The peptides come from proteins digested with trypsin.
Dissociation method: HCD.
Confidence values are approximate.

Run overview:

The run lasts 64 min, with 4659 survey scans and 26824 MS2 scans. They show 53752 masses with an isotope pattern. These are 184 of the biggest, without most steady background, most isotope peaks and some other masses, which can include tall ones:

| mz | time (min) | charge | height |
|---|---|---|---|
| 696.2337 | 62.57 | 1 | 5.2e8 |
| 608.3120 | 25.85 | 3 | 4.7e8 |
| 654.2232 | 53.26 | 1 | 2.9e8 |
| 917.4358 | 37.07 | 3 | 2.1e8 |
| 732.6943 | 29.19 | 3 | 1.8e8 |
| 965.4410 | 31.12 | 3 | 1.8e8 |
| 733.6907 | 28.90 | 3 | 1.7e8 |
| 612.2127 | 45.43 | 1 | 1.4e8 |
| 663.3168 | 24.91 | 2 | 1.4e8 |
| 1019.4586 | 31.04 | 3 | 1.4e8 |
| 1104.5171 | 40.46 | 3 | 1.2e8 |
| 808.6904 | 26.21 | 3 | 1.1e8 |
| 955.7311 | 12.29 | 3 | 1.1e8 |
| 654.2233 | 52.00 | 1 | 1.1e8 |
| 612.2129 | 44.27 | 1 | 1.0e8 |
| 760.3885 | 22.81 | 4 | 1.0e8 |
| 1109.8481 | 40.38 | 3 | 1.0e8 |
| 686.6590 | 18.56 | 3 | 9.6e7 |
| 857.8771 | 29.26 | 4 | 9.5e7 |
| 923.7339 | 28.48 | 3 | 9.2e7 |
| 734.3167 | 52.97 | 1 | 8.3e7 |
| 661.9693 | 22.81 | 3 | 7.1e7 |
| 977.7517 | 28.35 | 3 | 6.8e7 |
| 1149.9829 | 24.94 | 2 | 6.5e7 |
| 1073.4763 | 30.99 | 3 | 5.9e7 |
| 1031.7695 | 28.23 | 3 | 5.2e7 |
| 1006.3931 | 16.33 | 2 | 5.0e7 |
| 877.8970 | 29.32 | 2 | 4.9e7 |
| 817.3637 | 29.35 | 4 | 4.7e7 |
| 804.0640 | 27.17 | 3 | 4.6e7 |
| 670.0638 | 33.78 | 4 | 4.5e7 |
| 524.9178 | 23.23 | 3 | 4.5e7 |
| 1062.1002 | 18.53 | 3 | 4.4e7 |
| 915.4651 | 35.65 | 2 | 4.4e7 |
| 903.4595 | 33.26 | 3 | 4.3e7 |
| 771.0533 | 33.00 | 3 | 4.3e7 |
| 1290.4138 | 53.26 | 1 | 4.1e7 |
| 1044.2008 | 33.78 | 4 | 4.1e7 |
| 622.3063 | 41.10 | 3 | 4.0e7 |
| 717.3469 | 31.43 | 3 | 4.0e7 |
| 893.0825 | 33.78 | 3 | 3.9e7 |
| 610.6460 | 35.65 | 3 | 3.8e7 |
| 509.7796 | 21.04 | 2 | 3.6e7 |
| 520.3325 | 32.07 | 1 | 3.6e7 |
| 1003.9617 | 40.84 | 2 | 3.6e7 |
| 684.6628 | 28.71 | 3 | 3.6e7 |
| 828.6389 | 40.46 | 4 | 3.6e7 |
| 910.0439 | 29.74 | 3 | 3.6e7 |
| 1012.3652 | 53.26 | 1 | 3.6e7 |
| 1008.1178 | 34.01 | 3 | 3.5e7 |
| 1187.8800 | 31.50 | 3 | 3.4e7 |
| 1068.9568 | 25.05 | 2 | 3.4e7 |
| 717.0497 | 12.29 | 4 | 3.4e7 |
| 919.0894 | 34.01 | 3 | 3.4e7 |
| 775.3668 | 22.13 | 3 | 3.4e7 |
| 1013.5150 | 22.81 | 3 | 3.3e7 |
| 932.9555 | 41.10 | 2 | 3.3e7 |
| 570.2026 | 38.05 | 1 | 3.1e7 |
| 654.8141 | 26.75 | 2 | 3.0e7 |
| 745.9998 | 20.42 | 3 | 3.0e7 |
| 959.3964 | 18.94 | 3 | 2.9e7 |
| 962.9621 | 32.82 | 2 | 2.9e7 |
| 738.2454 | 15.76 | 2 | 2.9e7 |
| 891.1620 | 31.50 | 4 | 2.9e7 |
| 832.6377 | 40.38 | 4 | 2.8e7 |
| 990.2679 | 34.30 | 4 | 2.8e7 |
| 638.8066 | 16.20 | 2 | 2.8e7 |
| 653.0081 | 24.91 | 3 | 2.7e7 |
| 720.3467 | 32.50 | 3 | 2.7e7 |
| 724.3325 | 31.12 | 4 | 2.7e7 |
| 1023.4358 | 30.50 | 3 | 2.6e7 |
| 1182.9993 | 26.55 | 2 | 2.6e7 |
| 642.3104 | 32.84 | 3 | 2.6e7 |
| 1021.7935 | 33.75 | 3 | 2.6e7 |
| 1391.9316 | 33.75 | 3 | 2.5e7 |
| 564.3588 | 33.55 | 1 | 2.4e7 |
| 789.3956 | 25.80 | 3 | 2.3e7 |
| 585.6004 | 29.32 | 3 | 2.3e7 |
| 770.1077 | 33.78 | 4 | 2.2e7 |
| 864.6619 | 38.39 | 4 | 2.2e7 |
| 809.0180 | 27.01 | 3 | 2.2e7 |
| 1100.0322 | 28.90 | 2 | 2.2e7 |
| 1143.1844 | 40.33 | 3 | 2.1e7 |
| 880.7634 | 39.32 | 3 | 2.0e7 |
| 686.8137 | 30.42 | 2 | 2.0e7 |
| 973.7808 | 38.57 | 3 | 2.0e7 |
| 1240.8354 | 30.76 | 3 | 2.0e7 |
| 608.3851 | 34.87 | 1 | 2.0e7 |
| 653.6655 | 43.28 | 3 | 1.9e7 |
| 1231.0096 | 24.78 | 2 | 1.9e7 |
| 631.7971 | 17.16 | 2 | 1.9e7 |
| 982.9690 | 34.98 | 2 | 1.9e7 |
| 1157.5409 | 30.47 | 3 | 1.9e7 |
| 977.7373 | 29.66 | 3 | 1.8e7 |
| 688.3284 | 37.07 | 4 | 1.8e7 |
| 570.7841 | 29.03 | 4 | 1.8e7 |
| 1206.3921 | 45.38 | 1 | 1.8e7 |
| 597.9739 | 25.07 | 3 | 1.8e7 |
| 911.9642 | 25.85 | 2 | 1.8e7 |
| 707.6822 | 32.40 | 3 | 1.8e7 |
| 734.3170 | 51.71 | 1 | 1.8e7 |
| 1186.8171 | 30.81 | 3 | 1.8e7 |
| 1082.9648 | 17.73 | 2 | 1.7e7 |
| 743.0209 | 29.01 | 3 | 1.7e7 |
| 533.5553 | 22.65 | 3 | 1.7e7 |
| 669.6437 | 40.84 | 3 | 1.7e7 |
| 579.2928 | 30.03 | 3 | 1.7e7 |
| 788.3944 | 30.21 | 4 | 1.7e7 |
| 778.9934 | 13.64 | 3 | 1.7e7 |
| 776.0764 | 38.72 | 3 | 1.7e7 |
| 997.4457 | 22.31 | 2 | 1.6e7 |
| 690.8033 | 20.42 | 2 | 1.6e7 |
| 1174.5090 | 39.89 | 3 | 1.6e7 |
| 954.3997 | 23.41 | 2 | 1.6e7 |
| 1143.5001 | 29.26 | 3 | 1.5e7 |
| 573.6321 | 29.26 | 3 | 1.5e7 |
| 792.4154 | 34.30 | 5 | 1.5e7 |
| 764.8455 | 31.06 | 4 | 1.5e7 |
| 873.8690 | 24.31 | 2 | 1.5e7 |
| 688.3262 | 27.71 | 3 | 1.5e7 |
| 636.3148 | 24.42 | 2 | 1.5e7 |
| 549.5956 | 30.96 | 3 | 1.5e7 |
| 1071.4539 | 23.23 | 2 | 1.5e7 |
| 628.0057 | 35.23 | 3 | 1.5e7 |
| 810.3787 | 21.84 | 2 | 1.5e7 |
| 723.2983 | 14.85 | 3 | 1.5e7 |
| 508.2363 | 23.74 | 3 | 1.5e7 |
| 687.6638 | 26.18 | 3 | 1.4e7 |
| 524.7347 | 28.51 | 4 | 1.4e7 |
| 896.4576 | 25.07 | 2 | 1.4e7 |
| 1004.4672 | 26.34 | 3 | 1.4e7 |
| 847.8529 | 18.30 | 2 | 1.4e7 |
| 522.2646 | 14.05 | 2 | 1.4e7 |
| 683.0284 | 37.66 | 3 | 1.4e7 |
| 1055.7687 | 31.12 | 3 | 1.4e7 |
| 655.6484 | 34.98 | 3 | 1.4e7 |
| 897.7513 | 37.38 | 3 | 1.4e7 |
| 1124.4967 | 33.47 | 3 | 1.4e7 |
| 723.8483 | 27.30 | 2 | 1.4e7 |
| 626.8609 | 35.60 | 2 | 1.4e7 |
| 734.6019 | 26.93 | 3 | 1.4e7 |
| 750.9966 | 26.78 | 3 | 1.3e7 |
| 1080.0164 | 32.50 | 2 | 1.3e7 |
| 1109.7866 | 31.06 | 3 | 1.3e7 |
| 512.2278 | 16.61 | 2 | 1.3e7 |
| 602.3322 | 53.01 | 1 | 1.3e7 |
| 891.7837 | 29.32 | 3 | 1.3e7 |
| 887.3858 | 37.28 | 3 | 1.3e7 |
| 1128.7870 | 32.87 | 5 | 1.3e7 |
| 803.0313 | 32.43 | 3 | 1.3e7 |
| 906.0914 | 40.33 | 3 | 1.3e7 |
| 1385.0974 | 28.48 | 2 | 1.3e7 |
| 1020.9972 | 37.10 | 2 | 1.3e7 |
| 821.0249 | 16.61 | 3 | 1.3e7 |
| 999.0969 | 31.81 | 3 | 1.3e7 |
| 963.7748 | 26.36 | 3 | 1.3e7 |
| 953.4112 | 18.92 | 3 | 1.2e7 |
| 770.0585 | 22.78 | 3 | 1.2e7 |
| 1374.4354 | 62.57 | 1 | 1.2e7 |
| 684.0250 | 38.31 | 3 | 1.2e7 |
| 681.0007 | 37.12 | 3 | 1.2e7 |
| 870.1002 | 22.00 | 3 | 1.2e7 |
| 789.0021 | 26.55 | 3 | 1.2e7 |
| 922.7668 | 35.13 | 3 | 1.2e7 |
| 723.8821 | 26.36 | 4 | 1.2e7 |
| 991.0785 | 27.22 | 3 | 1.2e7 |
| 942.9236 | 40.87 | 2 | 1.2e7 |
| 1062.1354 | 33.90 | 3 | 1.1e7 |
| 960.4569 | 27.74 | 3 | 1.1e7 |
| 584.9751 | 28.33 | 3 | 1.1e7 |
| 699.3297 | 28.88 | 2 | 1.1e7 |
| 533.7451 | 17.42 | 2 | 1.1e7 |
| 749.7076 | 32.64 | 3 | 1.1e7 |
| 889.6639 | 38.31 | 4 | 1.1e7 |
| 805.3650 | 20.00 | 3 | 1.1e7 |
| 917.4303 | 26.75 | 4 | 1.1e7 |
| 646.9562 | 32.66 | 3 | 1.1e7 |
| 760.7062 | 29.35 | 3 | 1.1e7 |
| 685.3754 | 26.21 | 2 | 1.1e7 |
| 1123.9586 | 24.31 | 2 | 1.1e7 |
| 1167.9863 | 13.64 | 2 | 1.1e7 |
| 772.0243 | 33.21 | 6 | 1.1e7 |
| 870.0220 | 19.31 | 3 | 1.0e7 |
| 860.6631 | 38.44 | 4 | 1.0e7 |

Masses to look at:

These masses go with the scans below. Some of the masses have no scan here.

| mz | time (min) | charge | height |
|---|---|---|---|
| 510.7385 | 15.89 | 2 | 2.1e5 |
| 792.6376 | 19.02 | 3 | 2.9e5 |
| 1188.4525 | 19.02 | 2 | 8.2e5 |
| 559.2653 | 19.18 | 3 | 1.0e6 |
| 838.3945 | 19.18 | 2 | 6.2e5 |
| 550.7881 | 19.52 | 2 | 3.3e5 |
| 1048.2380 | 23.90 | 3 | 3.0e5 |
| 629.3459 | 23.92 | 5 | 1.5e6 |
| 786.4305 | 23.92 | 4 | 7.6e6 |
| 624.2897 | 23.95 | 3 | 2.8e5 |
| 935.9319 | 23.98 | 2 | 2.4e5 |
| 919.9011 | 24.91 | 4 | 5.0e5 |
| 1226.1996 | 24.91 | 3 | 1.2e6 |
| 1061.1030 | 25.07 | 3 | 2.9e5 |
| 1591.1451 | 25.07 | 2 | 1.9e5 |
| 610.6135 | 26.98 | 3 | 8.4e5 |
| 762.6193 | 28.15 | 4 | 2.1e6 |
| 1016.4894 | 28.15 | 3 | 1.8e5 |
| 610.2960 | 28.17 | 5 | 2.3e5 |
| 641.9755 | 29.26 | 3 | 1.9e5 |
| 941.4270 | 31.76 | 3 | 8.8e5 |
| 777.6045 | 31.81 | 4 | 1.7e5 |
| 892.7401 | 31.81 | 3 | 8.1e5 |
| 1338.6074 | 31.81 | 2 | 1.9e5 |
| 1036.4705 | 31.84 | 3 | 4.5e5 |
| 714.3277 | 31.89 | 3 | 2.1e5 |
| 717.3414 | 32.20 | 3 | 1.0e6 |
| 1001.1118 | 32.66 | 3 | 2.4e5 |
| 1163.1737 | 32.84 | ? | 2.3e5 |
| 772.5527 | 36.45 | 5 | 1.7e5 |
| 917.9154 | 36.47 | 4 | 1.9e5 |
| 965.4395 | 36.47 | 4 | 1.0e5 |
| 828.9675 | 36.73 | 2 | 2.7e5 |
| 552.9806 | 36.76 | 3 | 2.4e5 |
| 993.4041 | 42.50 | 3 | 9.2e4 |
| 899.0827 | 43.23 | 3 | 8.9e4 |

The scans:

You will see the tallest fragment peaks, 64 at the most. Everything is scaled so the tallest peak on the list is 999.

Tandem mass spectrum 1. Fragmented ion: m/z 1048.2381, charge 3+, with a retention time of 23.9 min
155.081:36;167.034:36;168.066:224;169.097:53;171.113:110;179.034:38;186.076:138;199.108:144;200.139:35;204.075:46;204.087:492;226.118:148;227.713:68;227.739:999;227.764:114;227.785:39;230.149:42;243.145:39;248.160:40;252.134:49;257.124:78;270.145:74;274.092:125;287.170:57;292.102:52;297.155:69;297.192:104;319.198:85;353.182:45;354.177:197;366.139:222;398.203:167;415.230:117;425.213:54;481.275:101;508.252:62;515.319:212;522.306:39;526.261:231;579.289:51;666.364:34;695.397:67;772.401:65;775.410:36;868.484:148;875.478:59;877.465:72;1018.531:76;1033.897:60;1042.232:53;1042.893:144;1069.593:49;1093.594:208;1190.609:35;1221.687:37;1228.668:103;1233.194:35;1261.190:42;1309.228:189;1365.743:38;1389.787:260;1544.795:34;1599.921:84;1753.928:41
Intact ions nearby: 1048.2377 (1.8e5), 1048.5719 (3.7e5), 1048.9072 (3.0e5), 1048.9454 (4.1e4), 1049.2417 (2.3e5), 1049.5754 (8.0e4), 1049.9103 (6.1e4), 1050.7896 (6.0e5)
Peptide call: TPAQQPGPTKPSPQQPIPAKPQPQQPVATK, high
Ion assignments:
| m/z | ion |
|---|---|
| 1389.787 | y13 |
| 526.261 | b5 |
| 515.319 | y5 |
| 1093.594 | y10 |
| 354.177 | internal QQP |
| 1309.228 | y25^2+ |
| 398.203 | b4 |
| 868.484 | y8 |
| 199.108 | b2 |
| 171.113 | a2 |
| 297.192 | internal PAK |
| 481.275 | internal PGPTK |
| 319.198 | y3 |
| 1599.921 | y15 |
| 270.145 | b3 |
| 877.465 | b17^2+ |
| 297.155 | internal PAQ |
| 695.397 | y13^2+ |
| 772.401 | b15^2+ |
| 508.252 | b5-H2O |
| 425.213 | internal PAQQ |
| 1042.232 | precursor-H2O^3+ |
| 579.289 | internal PQPQQ |
| 252.134 | b3-H2O |
| 353.182 | internal PGPT |
| 230.149 | y2-H2O |
| 1753.928 | b17 |
| 248.160 | y2 |
| 522.306 | internal PAKPQ |
| 1221.687 | y11 |
| 1190.609 | b12 |

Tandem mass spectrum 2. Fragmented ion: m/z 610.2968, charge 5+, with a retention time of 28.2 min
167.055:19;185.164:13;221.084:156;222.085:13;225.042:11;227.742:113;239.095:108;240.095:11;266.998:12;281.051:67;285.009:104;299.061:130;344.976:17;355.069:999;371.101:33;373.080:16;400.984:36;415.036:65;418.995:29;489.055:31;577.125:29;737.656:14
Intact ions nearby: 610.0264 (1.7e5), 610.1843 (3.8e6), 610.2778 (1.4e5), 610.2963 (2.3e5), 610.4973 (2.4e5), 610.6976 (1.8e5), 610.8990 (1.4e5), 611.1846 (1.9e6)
Peptide call: VIPSVVIEPASNHEGEEHQETTTGTETR, low
Ion assignments:
| m/z | ion |
|---|---|
| 737.656 | y20^3+ |
| 185.164 | a2 |

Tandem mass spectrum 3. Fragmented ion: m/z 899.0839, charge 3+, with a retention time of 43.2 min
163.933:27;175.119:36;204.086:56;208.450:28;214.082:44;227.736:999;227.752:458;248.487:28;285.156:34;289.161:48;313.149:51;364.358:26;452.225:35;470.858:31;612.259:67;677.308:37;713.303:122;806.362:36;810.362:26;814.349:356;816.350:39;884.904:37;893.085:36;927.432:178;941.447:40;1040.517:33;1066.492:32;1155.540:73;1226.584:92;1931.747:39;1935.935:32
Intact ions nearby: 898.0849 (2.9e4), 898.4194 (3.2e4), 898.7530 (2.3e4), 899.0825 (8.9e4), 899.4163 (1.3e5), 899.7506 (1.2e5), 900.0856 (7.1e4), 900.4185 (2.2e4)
Peptide call: SGSVSSATFLESC(+57.02)GVADLITTC(+57.02)YGGR, high
Ion assignments:
| m/z | ion |
|---|---|
| 814.349 | y7 |
| 927.432 | y8 |
| 713.303 | y6 |
| 1226.584 | y11 |
| 1155.540 | y10 |
| 612.259 | y5 |
| 313.149 | b4-H2O |
| 289.161 | y3 |
| 214.082 | b3-H2O |
| 677.308 | b8 |
| 175.119 | y1 |
| 893.085 | precursor-H2O^3+ |
| 806.362 | b9-H2O |
| 452.225 | y4 |
| 1040.517 | y9 |
| 1066.492 | b11 |

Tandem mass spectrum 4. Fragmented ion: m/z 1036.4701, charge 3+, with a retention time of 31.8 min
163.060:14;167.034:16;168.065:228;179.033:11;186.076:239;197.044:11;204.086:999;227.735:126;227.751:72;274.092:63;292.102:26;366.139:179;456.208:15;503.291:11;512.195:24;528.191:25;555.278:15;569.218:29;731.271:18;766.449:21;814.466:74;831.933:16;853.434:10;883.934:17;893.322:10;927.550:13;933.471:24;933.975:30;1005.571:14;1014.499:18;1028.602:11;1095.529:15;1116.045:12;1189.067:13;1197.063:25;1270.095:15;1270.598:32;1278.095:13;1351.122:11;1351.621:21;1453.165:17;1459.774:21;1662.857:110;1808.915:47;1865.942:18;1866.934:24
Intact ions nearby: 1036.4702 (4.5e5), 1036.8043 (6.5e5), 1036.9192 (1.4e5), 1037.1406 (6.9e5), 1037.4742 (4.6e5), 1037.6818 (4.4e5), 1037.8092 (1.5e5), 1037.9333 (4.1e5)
Peptide call: VSNMTLPASAEVLK plus an N-glycan near 1648 Da; its composition is open, high
Ion assignments:
| m/z | ion |
|---|---|
| 204.086 | HexNAc |
| 186.076 | HexNAc-H2O |
| 168.065 | HexNAc-2H2O |
| 366.139 | HexHexNAc |
| 1662.857 | Y1 |
| 814.466 | y8 |
| 1808.915 | Y1+Fuc |
| 933.975 | Y2^2+ M+1 |
| 528.191 | Hex2HexNAc |
| 512.195 | HexHexNAcFuc |
| 1866.934 | Y2 M+1 |
| 933.471 | Y2^2+ |
| 1459.774 | Y0 |
| 1865.942 | Y2 |
| 1014.499 | Y3^2+ |
| 831.933 | Y1^2+ |
| 456.208 | internal PASAE |
| 1095.529 | Y4^2+ |
| 555.278 | internal PASAEV |
| 927.550 | y9 |
| 1028.602 | y10 |

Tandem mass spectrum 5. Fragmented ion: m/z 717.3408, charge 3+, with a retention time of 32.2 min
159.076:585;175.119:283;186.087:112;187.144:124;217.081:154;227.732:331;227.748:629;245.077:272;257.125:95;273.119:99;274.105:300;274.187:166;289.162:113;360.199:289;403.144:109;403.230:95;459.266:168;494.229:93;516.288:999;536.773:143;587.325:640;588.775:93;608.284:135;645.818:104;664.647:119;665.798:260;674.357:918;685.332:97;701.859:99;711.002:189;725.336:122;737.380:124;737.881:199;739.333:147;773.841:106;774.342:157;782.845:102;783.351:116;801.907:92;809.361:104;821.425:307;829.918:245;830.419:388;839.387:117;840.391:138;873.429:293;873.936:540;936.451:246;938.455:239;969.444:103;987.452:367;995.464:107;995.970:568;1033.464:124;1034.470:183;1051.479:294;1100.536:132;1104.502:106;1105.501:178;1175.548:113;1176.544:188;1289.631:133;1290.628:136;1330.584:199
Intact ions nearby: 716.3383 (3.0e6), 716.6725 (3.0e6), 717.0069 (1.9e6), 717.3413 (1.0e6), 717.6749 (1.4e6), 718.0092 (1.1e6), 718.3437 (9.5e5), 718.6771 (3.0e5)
Peptide call: no peptide assigned
A peptide near this m/z would explain some peaks: SADESGQALLAAGHYASDEVR [z=3] - b2 159.076, y1 175.119, b3 274.105, y2 274.187, b4 403.144, y3 403.230, y7 839.387, y9 1033.464, y10 1104.502, y11 1175.548

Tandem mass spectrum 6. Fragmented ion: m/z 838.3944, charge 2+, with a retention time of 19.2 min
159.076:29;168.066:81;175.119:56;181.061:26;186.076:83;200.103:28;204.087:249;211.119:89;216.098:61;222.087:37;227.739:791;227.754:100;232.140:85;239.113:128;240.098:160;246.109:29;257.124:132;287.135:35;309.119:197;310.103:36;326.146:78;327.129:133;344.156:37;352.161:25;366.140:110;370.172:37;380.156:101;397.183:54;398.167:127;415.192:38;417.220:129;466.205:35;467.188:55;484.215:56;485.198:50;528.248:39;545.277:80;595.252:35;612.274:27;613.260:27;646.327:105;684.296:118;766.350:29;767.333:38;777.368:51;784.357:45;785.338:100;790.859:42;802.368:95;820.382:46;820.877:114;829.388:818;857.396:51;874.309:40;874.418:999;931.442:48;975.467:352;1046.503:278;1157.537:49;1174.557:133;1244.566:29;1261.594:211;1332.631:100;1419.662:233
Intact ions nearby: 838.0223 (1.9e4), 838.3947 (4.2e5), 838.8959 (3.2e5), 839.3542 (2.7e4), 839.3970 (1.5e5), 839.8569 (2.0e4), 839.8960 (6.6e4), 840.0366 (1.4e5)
Peptide call: QQSASQATPMTQGQGR, very high
Ion assignments:
| m/z | ion |
|---|---|
| 874.418 | y8 |
| 829.388 | precursor-H2O^2+ |
| 975.467 | y9 |
| 1046.503 | y10 |
| 1419.662 | y14 |
| 1261.594 | y12 |
| 240.098 | b2-NH3 |
| 327.129 | b3-NH3 |
| 1174.557 | y11 |
| 257.124 | b2 |
| 417.220 | y4 |
| 239.113 | b2-H2O |
| 398.167 | b4-NH3 |
| 684.296 | b7-NH3 |
| 646.327 | y6 |
| 1332.631 | y13 |
| 785.338 | b8-NH3 |
| 802.368 | b8 |
| 232.140 | y2 |
| 545.277 | y5 |
| 326.146 | b3-H2O |
| 216.098 | internal QS |
| 175.119 | y1 |
| 484.215 | b5-H2O |
| 397.183 | b4-H2O |
| 777.368 | y7 |
| 857.396 | y8-NH3 |
| 485.198 | b5-NH3 |
| 1157.537 | y11-NH3 |
| 784.357 | b8-H2O |
| 528.248 | y5-NH3 |
| 415.192 | b4 |
| 344.156 | b3 |
| 287.135 | internal QSA |
| 1244.566 | y12-NH3 |
| 246.109 | internal SAS |
| 159.076 | internal SA |
| 200.103 | internal QA |
| 613.260 | b6-NH3 |
| 612.274 | b6-H2O |

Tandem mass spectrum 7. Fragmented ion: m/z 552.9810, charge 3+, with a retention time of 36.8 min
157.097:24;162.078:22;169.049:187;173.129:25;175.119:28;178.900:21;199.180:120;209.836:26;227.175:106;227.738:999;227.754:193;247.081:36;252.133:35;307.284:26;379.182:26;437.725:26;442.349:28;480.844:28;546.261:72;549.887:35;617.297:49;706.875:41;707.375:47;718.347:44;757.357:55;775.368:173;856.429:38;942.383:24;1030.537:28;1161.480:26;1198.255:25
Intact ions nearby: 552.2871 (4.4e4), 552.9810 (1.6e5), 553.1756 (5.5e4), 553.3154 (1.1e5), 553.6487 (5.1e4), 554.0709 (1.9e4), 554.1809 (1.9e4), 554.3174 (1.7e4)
Peptide call: LLISSIGVVGTAEQNR, very high
Ion assignments:
| m/z | ion |
|---|---|
| 775.368 | y7 |
| 199.180 | a2 |
| 227.175 | b2 |
| 546.261 | y4 |
| 757.357 | y7-H2O |
| 617.297 | y5 |
| 707.375 | y14-NH3^2+ |
| 718.347 | y6 |
| 706.875 | y14-H2O^2+ |
| 856.429 | y8-H2O |
| 175.119 | y1 |
| 1030.537 | y10 |
| 379.182 | y7-H2O^2+ |
| 437.725 | y8^2+ |

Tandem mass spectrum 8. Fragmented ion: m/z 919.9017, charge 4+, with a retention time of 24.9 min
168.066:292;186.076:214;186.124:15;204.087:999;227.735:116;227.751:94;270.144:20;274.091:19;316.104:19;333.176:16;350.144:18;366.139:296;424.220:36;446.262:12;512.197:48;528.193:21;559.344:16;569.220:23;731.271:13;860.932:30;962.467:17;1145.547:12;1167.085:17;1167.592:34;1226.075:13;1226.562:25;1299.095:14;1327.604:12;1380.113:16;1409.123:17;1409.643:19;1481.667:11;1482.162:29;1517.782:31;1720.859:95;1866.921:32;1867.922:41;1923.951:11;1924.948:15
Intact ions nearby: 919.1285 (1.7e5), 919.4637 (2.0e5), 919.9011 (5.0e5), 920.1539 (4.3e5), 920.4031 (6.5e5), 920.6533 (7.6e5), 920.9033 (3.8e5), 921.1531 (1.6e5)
Peptide call: NVETNNSTVLIEGK plus an N-glycan near 2159 Da; its composition is open, high
Ion assignments:
| m/z | ion |
|---|---|
| 204.087 | HexNAc |
| 366.139 | HexHexNAc |
| 168.066 | HexNAc-2H2O |
| 186.076 | HexNAc-H2O |
| 1720.859 | Y1 |
| 512.197 | HexHexNAcFuc |
| 1867.922 | Y1+Fuc M+1 |
| 1167.592 | b11-H2O |
| 1866.921 | Y1+Fuc |
| 1517.782 | Y0 |
| 860.932 | Y1^2+ |
| 528.193 | Hex2HexNAc |
| 962.467 | Y2^2+ |
| 333.176 | y3 |
| 559.344 | y5 |
| 186.124 | a2 |
| 1924.948 | Y2 M+1 |
| 446.262 | y4 |
| 1923.951 | Y2 |

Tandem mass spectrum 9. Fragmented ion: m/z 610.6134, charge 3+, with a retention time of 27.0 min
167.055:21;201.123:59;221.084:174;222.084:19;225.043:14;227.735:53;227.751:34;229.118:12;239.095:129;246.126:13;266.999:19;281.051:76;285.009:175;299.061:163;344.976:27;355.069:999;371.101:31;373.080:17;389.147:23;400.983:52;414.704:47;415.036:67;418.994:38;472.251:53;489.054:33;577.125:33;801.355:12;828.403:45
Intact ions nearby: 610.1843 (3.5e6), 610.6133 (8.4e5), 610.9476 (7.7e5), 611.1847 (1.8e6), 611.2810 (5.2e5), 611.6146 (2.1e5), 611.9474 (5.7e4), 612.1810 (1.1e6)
Peptide call: DIC(+57.02)IGNQSNPC(+57.02)VPNNK, high
Ion assignments:
| m/z | ion |
|---|---|
| 201.123 | a2 |
| 472.251 | y4 |
| 414.704 | y7^2+ |
| 828.403 | y7 |
| 389.147 | b3 |
| 229.118 | b2 |
| 801.355 | b7 |

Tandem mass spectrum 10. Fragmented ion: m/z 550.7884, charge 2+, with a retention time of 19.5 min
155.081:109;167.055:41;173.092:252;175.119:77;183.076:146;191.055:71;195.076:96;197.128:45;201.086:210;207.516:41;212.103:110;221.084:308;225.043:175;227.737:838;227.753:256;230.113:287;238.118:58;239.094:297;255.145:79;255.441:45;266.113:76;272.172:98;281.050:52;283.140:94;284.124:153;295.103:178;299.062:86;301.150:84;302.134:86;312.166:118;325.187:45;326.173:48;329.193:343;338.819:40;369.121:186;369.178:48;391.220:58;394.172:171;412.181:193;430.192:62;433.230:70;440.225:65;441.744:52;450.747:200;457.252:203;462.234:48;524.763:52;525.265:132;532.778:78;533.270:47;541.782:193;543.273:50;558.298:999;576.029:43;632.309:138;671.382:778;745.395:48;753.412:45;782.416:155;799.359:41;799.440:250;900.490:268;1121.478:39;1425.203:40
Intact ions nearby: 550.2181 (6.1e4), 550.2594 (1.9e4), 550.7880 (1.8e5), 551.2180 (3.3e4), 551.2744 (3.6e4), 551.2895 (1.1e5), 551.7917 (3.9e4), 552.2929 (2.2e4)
Peptide call: EATQITQGPR, very high
Ion assignments:
| m/z | ion |
|---|---|
| 558.298 | y5 |
| 671.382 | y6 |
| 329.193 | y3 |
| 230.113 | internal TQ |
| 900.490 | y8 |
| 173.092 | a2 |
| 799.440 | y7 |
| 201.086 | b2 |
| 457.252 | y4 |
| 450.747 | y8^2+ |
| 412.181 | b4-H2O |
| 541.782 | precursor-H2O^2+ |
| 782.416 | y7-NH3 |
| 284.124 | b3-H2O |
| 183.076 | b2-H2O |
| 525.265 | b5-H2O |
| 312.166 | y3-NH3 |
| 212.103 | internal TQ-H2O |
| 155.081 | internal GP |
| 272.172 | y2 |
| 283.140 | internal QGP |
| 302.134 | b3 |
| 301.150 | internal ATQ |
| 255.145 | y2-NH3 |
| 175.119 | y1 |
| 440.225 | y4-NH3 |
| 430.192 | b4 |
| 391.220 | y7-H2O^2+ |
| 441.744 | y8-H2O^2+ |
| 543.273 | b5 |

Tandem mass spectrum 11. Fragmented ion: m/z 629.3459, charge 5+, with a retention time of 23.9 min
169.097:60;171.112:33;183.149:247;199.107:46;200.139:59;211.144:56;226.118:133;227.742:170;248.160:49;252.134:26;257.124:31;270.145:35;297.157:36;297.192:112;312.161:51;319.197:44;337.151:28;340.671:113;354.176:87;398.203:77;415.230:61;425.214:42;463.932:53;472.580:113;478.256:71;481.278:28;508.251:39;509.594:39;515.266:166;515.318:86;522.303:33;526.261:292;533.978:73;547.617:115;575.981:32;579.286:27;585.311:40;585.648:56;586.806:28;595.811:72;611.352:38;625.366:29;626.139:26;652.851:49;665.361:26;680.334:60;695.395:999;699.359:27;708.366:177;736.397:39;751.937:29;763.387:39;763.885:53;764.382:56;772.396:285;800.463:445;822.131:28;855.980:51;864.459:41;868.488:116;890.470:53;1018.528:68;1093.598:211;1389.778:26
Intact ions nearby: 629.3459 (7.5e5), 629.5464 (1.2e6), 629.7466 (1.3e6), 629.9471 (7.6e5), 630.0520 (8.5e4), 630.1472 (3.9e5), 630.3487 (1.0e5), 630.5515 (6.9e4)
The same neutral mass as scan 1, at another charge and at about the same time. Shared peaks include that scan's b15^2+, y2, y3, y5, y8, y10, y13 and y13^2+.
Peptide call: TPAQQPGPTKPSPQQPIPAKPQPQQPVATK, very high
Ion assignments:
| m/z | ion |
|---|---|
| 695.395 | y13^2+ |
| 800.463 | y15^2+ |
| 526.261 | b5 |
| 772.396 | b15^2+ |
| 183.149 | internal PI-CO |
| 1093.598 | y10 |
| 708.366 | b14^2+ |
| 226.118 | internal QP |
| 868.488 | y8 |
| 297.192 | internal PAK |
| 354.176 | internal QQP |
| 515.318 | y5 |
| 398.203 | b4 |
| 533.978 | y15^3+ |
| 595.811 | b12^2+ |
| 680.334 | b7 |
| 169.097 | internal PA |
| 200.139 | internal AK |
| 764.382 | b15-NH3^2+ M+1 |
| 211.144 | internal PI |
| 763.885 | b15-NH3^2+ |
| 463.932 | y13^3+ |
| 855.980 | y16-NH3^2+ |
| 248.160 | y2 |
| 199.107 | b2 |
| 319.197 | y3 |
| 425.214 | internal PAQQ |
| 763.387 | b15-H2O^2+ |
| 508.251 | b5-H2O |
| 611.352 | y11^2+ |
| 297.157 | internal PAQ |
| 270.145 | b3 |
| 522.303 | internal PAKPQ |
| 171.112 | a2 |
| 257.124 | internal QQ |
| 751.937 | y14^2+ |
| 625.366 | y6-H2O |
| 481.278 | internal PGPTK |
| 586.806 | b12-H2O^2+ |
| 699.359 | b14-H2O^2+ |
| 579.286 | internal PQPQQ |
| 1389.778 | y13 |
| 252.134 | b3-H2O |

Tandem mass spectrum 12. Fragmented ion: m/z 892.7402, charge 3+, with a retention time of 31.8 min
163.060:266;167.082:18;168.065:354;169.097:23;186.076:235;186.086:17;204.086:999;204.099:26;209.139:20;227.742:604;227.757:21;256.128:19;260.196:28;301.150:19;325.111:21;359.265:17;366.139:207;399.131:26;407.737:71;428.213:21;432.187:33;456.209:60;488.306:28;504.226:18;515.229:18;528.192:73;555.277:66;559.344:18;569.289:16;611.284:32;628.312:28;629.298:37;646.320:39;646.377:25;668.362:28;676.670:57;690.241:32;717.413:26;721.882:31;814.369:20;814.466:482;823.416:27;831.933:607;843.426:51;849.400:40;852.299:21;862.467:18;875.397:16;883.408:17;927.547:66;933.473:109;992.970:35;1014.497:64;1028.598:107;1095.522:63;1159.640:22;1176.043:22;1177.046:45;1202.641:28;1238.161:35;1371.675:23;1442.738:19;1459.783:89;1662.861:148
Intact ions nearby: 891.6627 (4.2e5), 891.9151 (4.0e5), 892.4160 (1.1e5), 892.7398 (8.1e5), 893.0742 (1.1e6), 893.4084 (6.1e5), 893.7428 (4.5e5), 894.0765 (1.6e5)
Peptide call: VSN(+1216.42)MTLPASAEVLK, high
Ion assignments:
| m/z | ion |
|---|---|
| 204.086 | HexNAc |
| 831.933 | Y1^2+ |
| 814.466 | y8 |
| 168.065 | HexNAc-2H2O |
| 186.076 | HexNAc-H2O |
| 366.139 | HexHexNAc |
| 1662.861 | Y1 |
| 933.473 | Y2^2+ |
| 1028.598 | y10 |
| 1459.783 | Y0 |
| 528.192 | Hex2HexNAc |
| 407.737 | y8^2+ |
| 927.547 | y9 |
| 555.277 | internal PASAEV |
| 1014.497 | Y3^2+ |
| 1095.522 | Y4^2+ |
| 456.209 | internal PASAE |
| 676.670 | Y3^3+ |
| 646.320 | b6 |
| 629.298 | b6-NH3 |
| 432.187 | b4 |
| 628.312 | b6-H2O |
| 488.306 | y4 |
| 260.196 | y2 |
| 717.413 | y7 |
| 646.377 | y6 |
| 169.097 | b2-H2O |
| 1159.640 | y11 |
| 256.128 | internal PAS |
| 301.150 | b3 |
| 559.344 | y5 |
| 515.229 | b5-H2O |
| 359.265 | y3 |

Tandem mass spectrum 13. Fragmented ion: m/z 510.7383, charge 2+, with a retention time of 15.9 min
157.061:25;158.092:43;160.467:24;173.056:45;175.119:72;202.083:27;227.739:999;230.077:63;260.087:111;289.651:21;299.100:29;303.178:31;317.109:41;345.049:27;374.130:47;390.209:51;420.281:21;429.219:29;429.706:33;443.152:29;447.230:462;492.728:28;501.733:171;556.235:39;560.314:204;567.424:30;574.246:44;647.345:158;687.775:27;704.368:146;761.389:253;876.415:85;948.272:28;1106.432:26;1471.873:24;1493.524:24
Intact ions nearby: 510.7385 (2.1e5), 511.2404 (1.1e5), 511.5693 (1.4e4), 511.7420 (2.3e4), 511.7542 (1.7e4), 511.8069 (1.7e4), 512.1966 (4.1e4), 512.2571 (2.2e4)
Peptide call: SGDGGSLGSGAR, very high
Ion assignments:
| m/z | ion |
|---|---|
| 447.230 | y5 |
| 761.389 | y9 |
| 560.314 | y6 |
| 501.733 | precursor-H2O^2+ |
| 647.345 | y7 |
| 704.368 | y8 |
| 260.087 | b3 |
| 876.415 | y10 |
| 175.119 | y1 |
| 230.077 | internal GDG |
| 390.209 | y4 |
| 374.130 | b5 |
| 173.056 | internal GD |
| 574.246 | b7 |
| 158.092 | y1-NH3 |
| 317.109 | b4 |
| 556.235 | b7-H2O |
| 429.706 | y10-H2O^2+ |
| 303.178 | y3 |
| 443.152 | b6-H2O |
| 429.219 | y5-H2O |
| 299.100 | b4-H2O |
| 202.083 | internal GGS |

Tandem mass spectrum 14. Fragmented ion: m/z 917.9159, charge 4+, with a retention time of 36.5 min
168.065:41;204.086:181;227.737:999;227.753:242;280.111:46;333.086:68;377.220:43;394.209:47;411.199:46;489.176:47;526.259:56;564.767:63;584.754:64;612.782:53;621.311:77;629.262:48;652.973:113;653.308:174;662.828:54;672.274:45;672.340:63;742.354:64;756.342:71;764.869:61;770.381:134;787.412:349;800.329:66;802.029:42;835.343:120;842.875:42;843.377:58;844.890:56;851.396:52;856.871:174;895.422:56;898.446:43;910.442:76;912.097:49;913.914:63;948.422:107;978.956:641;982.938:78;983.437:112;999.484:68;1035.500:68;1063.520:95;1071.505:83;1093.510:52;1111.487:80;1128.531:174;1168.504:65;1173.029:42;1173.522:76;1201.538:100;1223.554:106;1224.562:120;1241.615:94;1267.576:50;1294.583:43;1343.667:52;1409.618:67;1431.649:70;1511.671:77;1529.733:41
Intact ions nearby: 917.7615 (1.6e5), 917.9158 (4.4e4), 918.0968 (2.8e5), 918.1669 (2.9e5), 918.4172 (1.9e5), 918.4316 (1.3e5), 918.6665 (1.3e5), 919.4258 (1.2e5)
Peptide call: SSC(+57.02)HSLYLYGVGC(+57.02)DLPASGNVTQMSVDHEESLR, high
Ion assignments:
| m/z | ion |
|---|---|
| 978.956 | y18^2+ |
| 856.871 | b15^2+ |
| 653.308 | y18^3+ M+1 |
| 770.381 | y6 |
| 835.343 | b7 |
| 652.973 | y18^3+ |
| 948.422 | b8 |
| 1201.538 | y22^2+ |
| 1071.505 | y9 |
| 1111.487 | b9 |
| 1173.522 | y21^2+ M+1 |
| 1431.649 | y12 |
| 333.086 | internal GC(+57.02)D |
| 1035.500 | y19^2+ |
| 800.329 | b14^2+ |
| 1168.504 | b10 |
| 584.754 | b10^2+ |
| 843.377 | y15-NH3^2+ M+1 |
| 526.259 | internal PASGNV |
| 851.396 | y15^2+ |
| 1267.576 | b11 |
| 672.274 | b6 |
| 1173.029 | y21^2+ |
| 842.875 | y15-NH3^2+ |
Probable second peptide in the scan: AYHEQLSVAEITNAC(+57.02)FEPANQMVK [z=3] - y3 377.220, b5 629.262, b6 742.354, y7 787.412, b9 999.484, y9 1063.520, b10 1128.531, y10 1223.554, b11 1241.615, y11 1294.583

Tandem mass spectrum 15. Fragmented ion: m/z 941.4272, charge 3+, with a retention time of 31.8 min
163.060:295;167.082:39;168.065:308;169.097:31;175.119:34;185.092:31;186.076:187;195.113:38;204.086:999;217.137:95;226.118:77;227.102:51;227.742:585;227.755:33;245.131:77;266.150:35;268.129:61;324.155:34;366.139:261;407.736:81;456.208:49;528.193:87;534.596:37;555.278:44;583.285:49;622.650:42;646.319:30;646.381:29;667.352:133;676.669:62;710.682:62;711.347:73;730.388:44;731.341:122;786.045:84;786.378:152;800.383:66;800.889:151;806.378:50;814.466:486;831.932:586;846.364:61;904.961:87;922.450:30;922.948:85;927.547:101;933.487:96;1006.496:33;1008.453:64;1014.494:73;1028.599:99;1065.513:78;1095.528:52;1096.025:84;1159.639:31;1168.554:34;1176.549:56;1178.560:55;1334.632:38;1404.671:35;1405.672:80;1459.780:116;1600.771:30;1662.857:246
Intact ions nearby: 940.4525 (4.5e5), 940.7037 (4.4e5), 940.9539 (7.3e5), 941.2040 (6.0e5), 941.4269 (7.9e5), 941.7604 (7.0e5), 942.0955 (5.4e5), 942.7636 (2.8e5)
Peptide call: VSN(+1362.48)MTLPASAEVLK, high
Ion assignments:
| m/z | ion |
|---|---|
| 204.086 | HexNAc |
| 831.932 | Y1^2+ |
| 814.466 | y8 |
| 168.065 | HexNAc-2H2O |
| 366.139 | HexHexNAc |
| 1662.857 | Y1 |
| 186.076 | HexNAc-H2O |
| 1459.780 | Y0 |
| 927.547 | y9 |
| 1028.599 | y10 |
| 904.961 | Y1+Fuc^2+ |
| 528.193 | Hex2HexNAc |
| 1096.025 | Y4^2+ M+1 |
| 407.736 | y8^2+ |
| 1014.494 | Y3^2+ |
| 676.669 | Y3^3+ |
| 1176.549 | Y5^2+ |
| 1095.528 | Y4^2+ |
| 456.208 | internal PASAE |
| 730.388 | Y0^2+ |
| 555.278 | internal PASAEV |
| 622.650 | Y2^3+ |
| 1006.496 | Y2+Fuc^2+ |
| 1159.639 | y11 |
| 169.097 | b2-H2O |
| 646.319 | b6 |
| 646.381 | y6 |

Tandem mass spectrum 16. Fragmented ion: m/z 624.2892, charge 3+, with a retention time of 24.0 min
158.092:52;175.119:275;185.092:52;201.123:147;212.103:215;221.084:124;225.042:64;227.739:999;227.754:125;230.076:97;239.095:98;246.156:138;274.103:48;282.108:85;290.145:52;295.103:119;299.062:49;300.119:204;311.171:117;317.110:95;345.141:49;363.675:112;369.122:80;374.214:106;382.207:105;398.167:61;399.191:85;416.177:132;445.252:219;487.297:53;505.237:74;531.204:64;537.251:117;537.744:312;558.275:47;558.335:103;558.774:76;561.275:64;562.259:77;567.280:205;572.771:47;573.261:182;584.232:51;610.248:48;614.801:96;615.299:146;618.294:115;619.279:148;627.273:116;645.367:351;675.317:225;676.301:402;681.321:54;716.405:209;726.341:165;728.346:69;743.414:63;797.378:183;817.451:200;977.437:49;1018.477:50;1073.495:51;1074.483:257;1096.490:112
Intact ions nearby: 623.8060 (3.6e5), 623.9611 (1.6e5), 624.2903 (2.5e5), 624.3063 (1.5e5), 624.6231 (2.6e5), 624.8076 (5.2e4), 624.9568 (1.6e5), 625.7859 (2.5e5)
Peptide call: TDGAAPNVAPSDVGGGGGTN(+0.98)R, very high
Ion assignments:
| m/z | ion |
|---|---|
| 676.301 | y8 |
| 537.744 | y12^2+ |
| 175.119 | y1 |
| 1074.483 | y12 |
| 300.119 | internal PSD |
| 797.378 | b9 |
| 573.261 | y13^2+ |
| 726.341 | b8 |
| 619.279 | y7 |
| 416.177 | b5 |
| 311.171 | internal PNV |
| 627.273 | b7 |
| 1096.490 | b12 |
| 382.207 | internal APNV |
| 282.108 | internal PSD-H2O |
| 562.259 | y6 |
| 505.237 | y5 |
| 728.346 | y16^2+ |
| 398.167 | b5-H2O |
| 290.145 | y2 |
| 158.092 | y1-NH3 |
| 977.437 | y11 |
| 345.141 | b4 |
| 610.248 | b7-NH3 |
| 274.103 | b3 |

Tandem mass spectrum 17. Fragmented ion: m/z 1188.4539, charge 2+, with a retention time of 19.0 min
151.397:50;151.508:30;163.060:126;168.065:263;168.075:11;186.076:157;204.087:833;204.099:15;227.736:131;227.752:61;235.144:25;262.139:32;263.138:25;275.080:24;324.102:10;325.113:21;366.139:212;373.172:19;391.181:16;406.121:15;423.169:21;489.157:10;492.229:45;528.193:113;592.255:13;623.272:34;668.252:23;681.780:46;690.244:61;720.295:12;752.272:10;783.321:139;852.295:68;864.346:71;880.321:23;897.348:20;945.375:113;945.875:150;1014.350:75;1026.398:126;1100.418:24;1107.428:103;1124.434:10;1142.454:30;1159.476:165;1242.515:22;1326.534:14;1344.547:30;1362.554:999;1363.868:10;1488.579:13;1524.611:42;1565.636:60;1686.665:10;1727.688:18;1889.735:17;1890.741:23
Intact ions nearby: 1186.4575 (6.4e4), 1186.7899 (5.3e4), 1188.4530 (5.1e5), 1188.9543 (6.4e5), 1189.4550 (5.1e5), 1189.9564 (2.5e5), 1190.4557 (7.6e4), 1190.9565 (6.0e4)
Peptide call: VYC(+57.02)N(+1216.42)MTEDK, high
Ion assignments:
| m/z | ion |
|---|---|
| 1362.554 | Y1 |
| 204.087 | HexNAc |
| 168.065 | HexNAc-2H2O |
| 366.139 | HexHexNAc |
| 1159.476 | Y0 |
| 186.076 | HexNAc-H2O |
| 945.875 | Y4^2+ M+1 |
| 783.321 | Y2^2+ |
| 1026.398 | Y5^2+ |
| 528.193 | Hex2HexNAc |
| 945.375 | Y4^2+ |
| 864.346 | Y3^2+ |
| 1565.636 | Y2 |
| 681.780 | Y1^2+ |
| 492.229 | y4 |
| 623.272 | y5 |
| 262.139 | y2 |
| 235.144 | a2 |
| 263.138 | b2 |
| 275.080 | internal C(+57.02)N |
| 1890.741 | Y4 M+1 |
| 668.252 | b5 |
| 423.169 | b3 |
| 897.348 | y7 |
| 373.172 | y3-H2O |
| 1727.688 | Y3 |
| 1889.735 | Y4 |
| 391.181 | y3 |
| 406.121 | internal C(+57.02)NM |
| 324.102 | internal YC(+57.02) |
| 752.272 | b6-NH3 |

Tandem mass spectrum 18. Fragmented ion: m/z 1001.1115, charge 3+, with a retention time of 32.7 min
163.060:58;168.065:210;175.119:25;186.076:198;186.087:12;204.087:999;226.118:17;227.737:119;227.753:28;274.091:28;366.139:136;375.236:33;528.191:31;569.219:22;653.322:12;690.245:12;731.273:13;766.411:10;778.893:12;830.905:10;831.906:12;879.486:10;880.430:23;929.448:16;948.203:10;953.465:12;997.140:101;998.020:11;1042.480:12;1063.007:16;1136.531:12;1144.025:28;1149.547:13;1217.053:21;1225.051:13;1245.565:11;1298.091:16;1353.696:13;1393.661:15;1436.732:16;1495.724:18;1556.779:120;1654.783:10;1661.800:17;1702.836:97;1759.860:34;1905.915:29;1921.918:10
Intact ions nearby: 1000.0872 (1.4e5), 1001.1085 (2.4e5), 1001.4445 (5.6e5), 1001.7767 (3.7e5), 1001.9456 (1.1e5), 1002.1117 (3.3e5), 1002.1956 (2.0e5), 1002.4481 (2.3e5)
Peptide call: TN(+1647.61)TSALLYDSLR, high
Ion assignments:
| m/z | ion |
|---|---|
| 204.087 | HexNAc |
| 168.065 | HexNAc-2H2O |
| 186.076 | HexNAc-H2O |
| 366.139 | HexHexNAc |
| 1556.779 | Y1 |
| 1702.836 | Y1+Fuc |
| 1759.860 | Y2 |
| 375.236 | y3 |
| 528.191 | Hex2HexNAc |
| 1905.915 | Y2+Fuc |
| 175.119 | y1 |
| 880.430 | Y2^2+ |
| 1353.696 | Y0 |
| 778.893 | Y1^2+ |
| 1042.480 | Y4^2+ |
| 953.465 | Y2+Fuc^2+ |
| 653.322 | y5 |
| 879.486 | y7 |
| 1921.918 | Y3 |
| 766.411 | y6 |

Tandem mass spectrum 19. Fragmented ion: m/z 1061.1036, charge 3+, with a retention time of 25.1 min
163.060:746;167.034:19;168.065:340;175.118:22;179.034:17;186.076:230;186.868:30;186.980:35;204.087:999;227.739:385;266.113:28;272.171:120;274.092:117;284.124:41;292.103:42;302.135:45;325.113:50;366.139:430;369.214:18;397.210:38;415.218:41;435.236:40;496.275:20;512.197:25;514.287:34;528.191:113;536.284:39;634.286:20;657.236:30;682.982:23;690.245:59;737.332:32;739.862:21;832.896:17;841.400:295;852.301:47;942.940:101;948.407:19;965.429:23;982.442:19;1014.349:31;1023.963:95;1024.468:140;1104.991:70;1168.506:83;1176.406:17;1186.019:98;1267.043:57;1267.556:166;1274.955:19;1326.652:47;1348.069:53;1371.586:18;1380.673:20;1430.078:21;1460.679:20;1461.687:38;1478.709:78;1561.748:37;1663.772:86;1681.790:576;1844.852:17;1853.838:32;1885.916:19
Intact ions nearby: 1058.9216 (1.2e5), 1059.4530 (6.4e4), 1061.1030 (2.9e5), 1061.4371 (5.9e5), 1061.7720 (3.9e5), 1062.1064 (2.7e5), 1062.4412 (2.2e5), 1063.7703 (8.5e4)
Peptide call: EATIVGENETYPR with an N-glycan of about 1703 Da, composition not settled, high
Ion assignments:
| m/z | ion |
|---|---|
| 204.087 | HexNAc |
| 1681.790 | Y1 |
| 366.139 | HexHexNAc |
| 168.065 | HexNAc-2H2O |
| 841.400 | Y1^2+ |
| 186.076 | HexNAc-H2O |
| 1024.468 | Y3^2+ M+1 |
| 272.171 | y2 |
| 528.191 | Hex2HexNAc |
| 942.940 | Y2^2+ |
| 1186.019 | Y5^2+ |
| 1023.963 | Y3^2+ |
| 1478.709 | Y0 |
| 1104.991 | Y4^2+ |
| 302.135 | b3 |
| 415.218 | b4 |
| 284.124 | b3-H2O |
| 435.236 | y3 |
| 536.284 | y4 |
| 397.210 | b4-H2O |
| 514.287 | b5 |
| 965.429 | y8 |
| 682.982 | Y3^3+ |
| 175.118 | y1 |
| 739.862 | Y0^2+ |
| 496.275 | b5-H2O |
| 948.407 | y8-NH3 |

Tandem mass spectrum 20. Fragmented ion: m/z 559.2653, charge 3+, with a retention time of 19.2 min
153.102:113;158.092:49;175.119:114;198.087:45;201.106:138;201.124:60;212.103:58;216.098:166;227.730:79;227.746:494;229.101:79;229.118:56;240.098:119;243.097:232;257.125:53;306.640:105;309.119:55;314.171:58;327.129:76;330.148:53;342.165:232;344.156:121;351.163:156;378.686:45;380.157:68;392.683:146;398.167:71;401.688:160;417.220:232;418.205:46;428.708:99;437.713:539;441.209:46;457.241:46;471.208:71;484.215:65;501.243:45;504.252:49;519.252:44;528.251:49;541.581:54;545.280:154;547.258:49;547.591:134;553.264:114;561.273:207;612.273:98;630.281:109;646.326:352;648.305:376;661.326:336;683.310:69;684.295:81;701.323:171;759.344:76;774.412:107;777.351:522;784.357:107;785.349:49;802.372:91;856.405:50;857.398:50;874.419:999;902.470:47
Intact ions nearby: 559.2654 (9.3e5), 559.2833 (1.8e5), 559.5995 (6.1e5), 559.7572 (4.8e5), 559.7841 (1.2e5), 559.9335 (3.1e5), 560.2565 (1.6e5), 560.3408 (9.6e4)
The same neutral mass as scan 6, at another charge and at about the same time. The peaks in common include that scan's b2, b3, b8, y1, y4, y5, y6 and y8.
Peptide call: QQSASQATPMTQGQGR, very high
Ion assignments:
| m/z | ion |
|---|---|
| 874.419 | y8 |
| 437.713 | y8^2+ |
| 646.326 | y6 |
| 417.220 | y4 |
| 701.323 | b7 |
| 216.098 | internal QS |
| 545.280 | y5 |
| 201.106 | internal PM-CO |
| 344.156 | b3 |
| 240.098 | b2-NH3 |
| 553.264 | precursor-H2O^3+ |
| 175.119 | y1 |
| 630.281 | b6 |
| 784.357 | b8-H2O |
| 428.708 | y8-H2O^2+ |
| 612.273 | b6-H2O |
| 802.372 | b8 |
| 684.295 | b7-NH3 |
| 229.101 | internal PM |
| 327.129 | b3-NH3 |
| 398.167 | b4-NH3 |
| 683.310 | b7-H2O |
| 484.215 | b5-H2O |
| 257.125 | b2 |
| 330.148 | internal TPM |
| 856.405 | y8-H2O |
| 857.398 | y8-NH3 |
| 158.092 | y1-NH3 |
| 528.251 | y5-NH3 |
| 785.349 | b8-NH3 |
| 198.087 | internal QS-H2O |

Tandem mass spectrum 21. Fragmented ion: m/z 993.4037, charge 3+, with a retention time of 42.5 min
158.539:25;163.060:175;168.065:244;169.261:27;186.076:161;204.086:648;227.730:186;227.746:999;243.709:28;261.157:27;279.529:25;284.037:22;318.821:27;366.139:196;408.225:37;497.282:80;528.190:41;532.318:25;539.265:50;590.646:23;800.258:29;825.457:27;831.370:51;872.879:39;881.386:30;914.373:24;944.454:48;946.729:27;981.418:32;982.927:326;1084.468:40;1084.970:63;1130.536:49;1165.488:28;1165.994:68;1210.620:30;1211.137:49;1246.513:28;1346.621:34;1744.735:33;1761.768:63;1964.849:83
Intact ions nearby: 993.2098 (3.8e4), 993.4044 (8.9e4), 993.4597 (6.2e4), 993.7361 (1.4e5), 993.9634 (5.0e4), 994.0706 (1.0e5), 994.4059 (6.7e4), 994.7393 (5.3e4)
Peptide call: AC(+57.02)N(+1216.42)ATNWIEYMFNK, high
Ion assignments:
| m/z | ion |
|---|---|
| 204.086 | HexNAc |
| 982.927 | Y1^2+ |
| 168.065 | HexNAc-2H2O |
| 366.139 | HexHexNAc |
| 186.076 | HexNAc-H2O |
| 1964.849 | Y1 |
| 1165.994 | Y3^2+ M+1 |
| 1761.768 | Y0 |
| 1084.970 | Y2^2+ M+1 |
| 831.370 | y6 |
| 539.265 | y4 |
| 1130.536 | y8 |
| 944.454 | y7 |
| 528.190 | Hex2HexNAc |
| 1084.468 | Y2^2+ |
| 408.225 | y3 |
| 881.386 | Y0^2+ |
| 1165.488 | Y3^2+ |
| 1246.513 | Y4^2+ |
| 261.157 | y2 |

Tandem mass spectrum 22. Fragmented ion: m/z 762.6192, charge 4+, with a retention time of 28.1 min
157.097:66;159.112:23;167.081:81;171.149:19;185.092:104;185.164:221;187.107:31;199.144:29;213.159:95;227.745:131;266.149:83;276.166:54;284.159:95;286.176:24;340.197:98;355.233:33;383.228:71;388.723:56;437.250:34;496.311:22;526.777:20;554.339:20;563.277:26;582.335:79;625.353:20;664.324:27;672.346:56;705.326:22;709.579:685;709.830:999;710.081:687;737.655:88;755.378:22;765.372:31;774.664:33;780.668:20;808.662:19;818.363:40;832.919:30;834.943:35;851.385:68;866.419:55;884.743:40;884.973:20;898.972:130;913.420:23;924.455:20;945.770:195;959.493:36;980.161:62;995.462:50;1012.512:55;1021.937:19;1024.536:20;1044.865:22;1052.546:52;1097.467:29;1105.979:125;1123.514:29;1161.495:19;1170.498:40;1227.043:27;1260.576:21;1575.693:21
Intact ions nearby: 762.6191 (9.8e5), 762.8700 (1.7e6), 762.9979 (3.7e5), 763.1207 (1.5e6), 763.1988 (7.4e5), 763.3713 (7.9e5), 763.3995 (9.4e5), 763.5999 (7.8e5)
Peptide call: VIPSVVIEPASNHEGEEHQETTTGTETR, very high
Ion assignments:
| m/z | ion |
|---|---|
| 709.830 | y26^4+ M+1 |
| 710.081 | y26^4+ M+2 |
| 709.579 | y26^4+ |
| 185.164 | a2 |
| 945.770 | y26^3+ |
| 1105.979 | y20^2+ |
| 213.159 | b2 |
| 284.159 | internal PSV |
| 737.655 | y20^3+ |
| 266.149 | internal PSV-H2O |
| 383.228 | internal PSVV |
| 851.385 | y23^3+ |
| 866.419 | y8 |
| 276.166 | y2 |
| 995.462 | y9 |
| 1170.498 | y21^2+ |
| 818.363 | y22^3+ |
| 765.372 | y7 |
| 1123.514 | y10 |
| 1097.467 | y20-NH3^2+ |
| 1227.043 | y22^2+ |
| 664.324 | y6 |
| 563.277 | y5 |
| 286.176 | internal SVV |
| 913.420 | y25^3+ |
| 496.311 | b5 |
| 1575.693 | y14 |
| 1260.576 | y11 |
| 625.353 | internal PSVVIE |
| 780.668 | y21^3+ |
| 1161.495 | y21-H2O^2+ |
| 1021.937 | y18^2+ |

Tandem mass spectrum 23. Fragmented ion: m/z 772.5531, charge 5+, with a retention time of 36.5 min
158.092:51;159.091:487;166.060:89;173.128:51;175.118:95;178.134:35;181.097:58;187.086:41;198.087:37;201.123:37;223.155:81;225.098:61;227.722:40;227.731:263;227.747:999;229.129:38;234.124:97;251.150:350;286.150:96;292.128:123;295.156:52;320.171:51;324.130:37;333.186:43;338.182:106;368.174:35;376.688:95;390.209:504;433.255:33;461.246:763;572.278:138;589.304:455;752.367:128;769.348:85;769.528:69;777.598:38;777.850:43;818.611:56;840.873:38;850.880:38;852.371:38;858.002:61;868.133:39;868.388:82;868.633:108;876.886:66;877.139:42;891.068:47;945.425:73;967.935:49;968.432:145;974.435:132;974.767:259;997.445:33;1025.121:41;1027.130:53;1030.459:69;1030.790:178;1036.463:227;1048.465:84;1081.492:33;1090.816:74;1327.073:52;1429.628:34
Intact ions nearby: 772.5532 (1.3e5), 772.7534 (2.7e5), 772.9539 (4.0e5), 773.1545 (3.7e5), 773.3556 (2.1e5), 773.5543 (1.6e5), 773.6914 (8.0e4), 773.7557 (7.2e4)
Peptide call: LHSLGPEDEGIYHC(+57.02)APSAWVQHADYSWYQAGSAR, high
Ion assignments:
| m/z | ion |
|---|---|
| 461.246 | y5 |
| 390.209 | y4 |
| 159.091 | imm W |
| 589.304 | y6 |
| 251.150 | b2 |
| 974.767 | b26^3+ M+1 |
| 1036.463 | b27^3+ |
| 572.278 | y6-NH3 |
| 974.435 | b26^3+ |
| 752.367 | y7 |
| 292.128 | internal YQ |
| 338.182 | b3 |
| 286.150 | y6-H2O^2+ |
| 175.118 | y1 |
| 376.688 | y7^2+ |
| 223.155 | a2 |
| 1090.816 | b28^3+ |
| 945.425 | b25^3+ |
| 225.098 | internal HS |
| 295.156 | y6^2+ |
| 158.092 | y1-NH3 |
| 320.171 | b3-H2O |
| 173.128 | internal SL-CO |
| 967.935 | b18^2+ |
| 891.068 | b24^3+ |
| 333.186 | y3 |
| 229.129 | y2-NH3 |
| 324.130 | internal HAD |
| 201.123 | internal SL |
| 368.174 | y7-NH3^2+ |
| 1081.492 | y19-H2O^2+ |
| 433.255 | b4-H2O |

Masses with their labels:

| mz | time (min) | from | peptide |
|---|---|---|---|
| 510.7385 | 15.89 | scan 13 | SGDGGSLGSGAR |
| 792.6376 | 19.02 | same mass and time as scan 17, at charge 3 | VYC(+57.02)N(+1216.42)MTEDK |
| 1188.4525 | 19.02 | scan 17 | VYC(+57.02)N(+1216.42)MTEDK |
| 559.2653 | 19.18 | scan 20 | QQSASQATPMTQGQGR |
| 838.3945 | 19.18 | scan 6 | QQSASQATPMTQGQGR |
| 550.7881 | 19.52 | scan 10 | EATQITQGPR |
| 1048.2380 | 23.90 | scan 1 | TPAQQPGPTKPSPQQPIPAKPQPQQPVATK |
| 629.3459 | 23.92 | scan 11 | TPAQQPGPTKPSPQQPIPAKPQPQQPVATK |
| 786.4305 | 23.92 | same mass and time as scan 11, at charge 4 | TPAQQPGPTKPSPQQPIPAKPQPQQPVATK |
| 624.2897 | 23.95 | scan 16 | TDGAAPNVAPSDVGGGGGTN(+0.98)R |
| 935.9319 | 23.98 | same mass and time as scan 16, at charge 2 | TDGAAPNVAPSDVGGGGGTN(+0.98)R |
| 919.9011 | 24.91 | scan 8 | NVETNNSTVLIEGK carrying about 2159 Da of N-glycan of unsettled composition |
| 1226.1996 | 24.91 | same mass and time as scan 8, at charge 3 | NVETNNSTVLIEGK, glycosylated (about 2159 Da of glycan, composition uncertain) |
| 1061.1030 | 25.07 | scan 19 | EATIVGENETYPR plus an N-glycan near 1703 Da; its composition is open |
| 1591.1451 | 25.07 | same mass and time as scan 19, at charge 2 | EATIVGENETYPR carrying about 1703 Da of N-glycan of unsettled composition |
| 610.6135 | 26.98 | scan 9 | DIC(+57.02)IGNQSNPC(+57.02)VPNNK |
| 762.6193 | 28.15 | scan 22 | VIPSVVIEPASNHEGEEHQETTTGTETR |
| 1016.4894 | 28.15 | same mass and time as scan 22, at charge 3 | VIPSVVIEPASNHEGEEHQETTTGTETR |
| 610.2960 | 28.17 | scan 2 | VIPSVVIEPASNHEGEEHQETTTGTETR (uncertain) |
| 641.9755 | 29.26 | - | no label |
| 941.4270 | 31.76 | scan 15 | VSN(+1362.48)MTLPASAEVLK |
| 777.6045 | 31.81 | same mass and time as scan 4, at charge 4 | VSNMTLPASAEVLK plus an N-glycan near 1648 Da; its composition is open |
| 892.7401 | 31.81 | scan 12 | VSN(+1216.42)MTLPASAEVLK |
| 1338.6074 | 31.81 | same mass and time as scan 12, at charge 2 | VSN(+1216.42)MTLPASAEVLK |
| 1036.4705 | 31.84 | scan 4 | VSNMTLPASAEVLK plus an N-glycan near 1648 Da; its composition is open |
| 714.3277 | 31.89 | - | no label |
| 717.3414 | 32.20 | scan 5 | no label |
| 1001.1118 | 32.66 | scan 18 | TN(+1647.61)TSALLYDSLR |
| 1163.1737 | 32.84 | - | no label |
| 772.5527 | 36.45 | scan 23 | LHSLGPEDEGIYHC(+57.02)APSAWVQHADYSWYQAGSAR |
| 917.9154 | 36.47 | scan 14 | SSC(+57.02)HSLYLYGVGC(+57.02)DLPASGNVTQMSVDHEESLR |
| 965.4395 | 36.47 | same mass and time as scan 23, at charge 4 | LHSLGPEDEGIYHC(+57.02)APSAWVQHADYSWYQAGSAR |
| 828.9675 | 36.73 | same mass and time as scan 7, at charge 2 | LLISSIGVVGTAEQNR |
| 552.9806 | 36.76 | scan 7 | LLISSIGVVGTAEQNR |
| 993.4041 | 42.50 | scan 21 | AC(+57.02)N(+1216.42)ATNWIEYMFNK |
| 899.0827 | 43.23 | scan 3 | SGSVSSATFLESC(+57.02)GVADLITTC(+57.02)YGGR |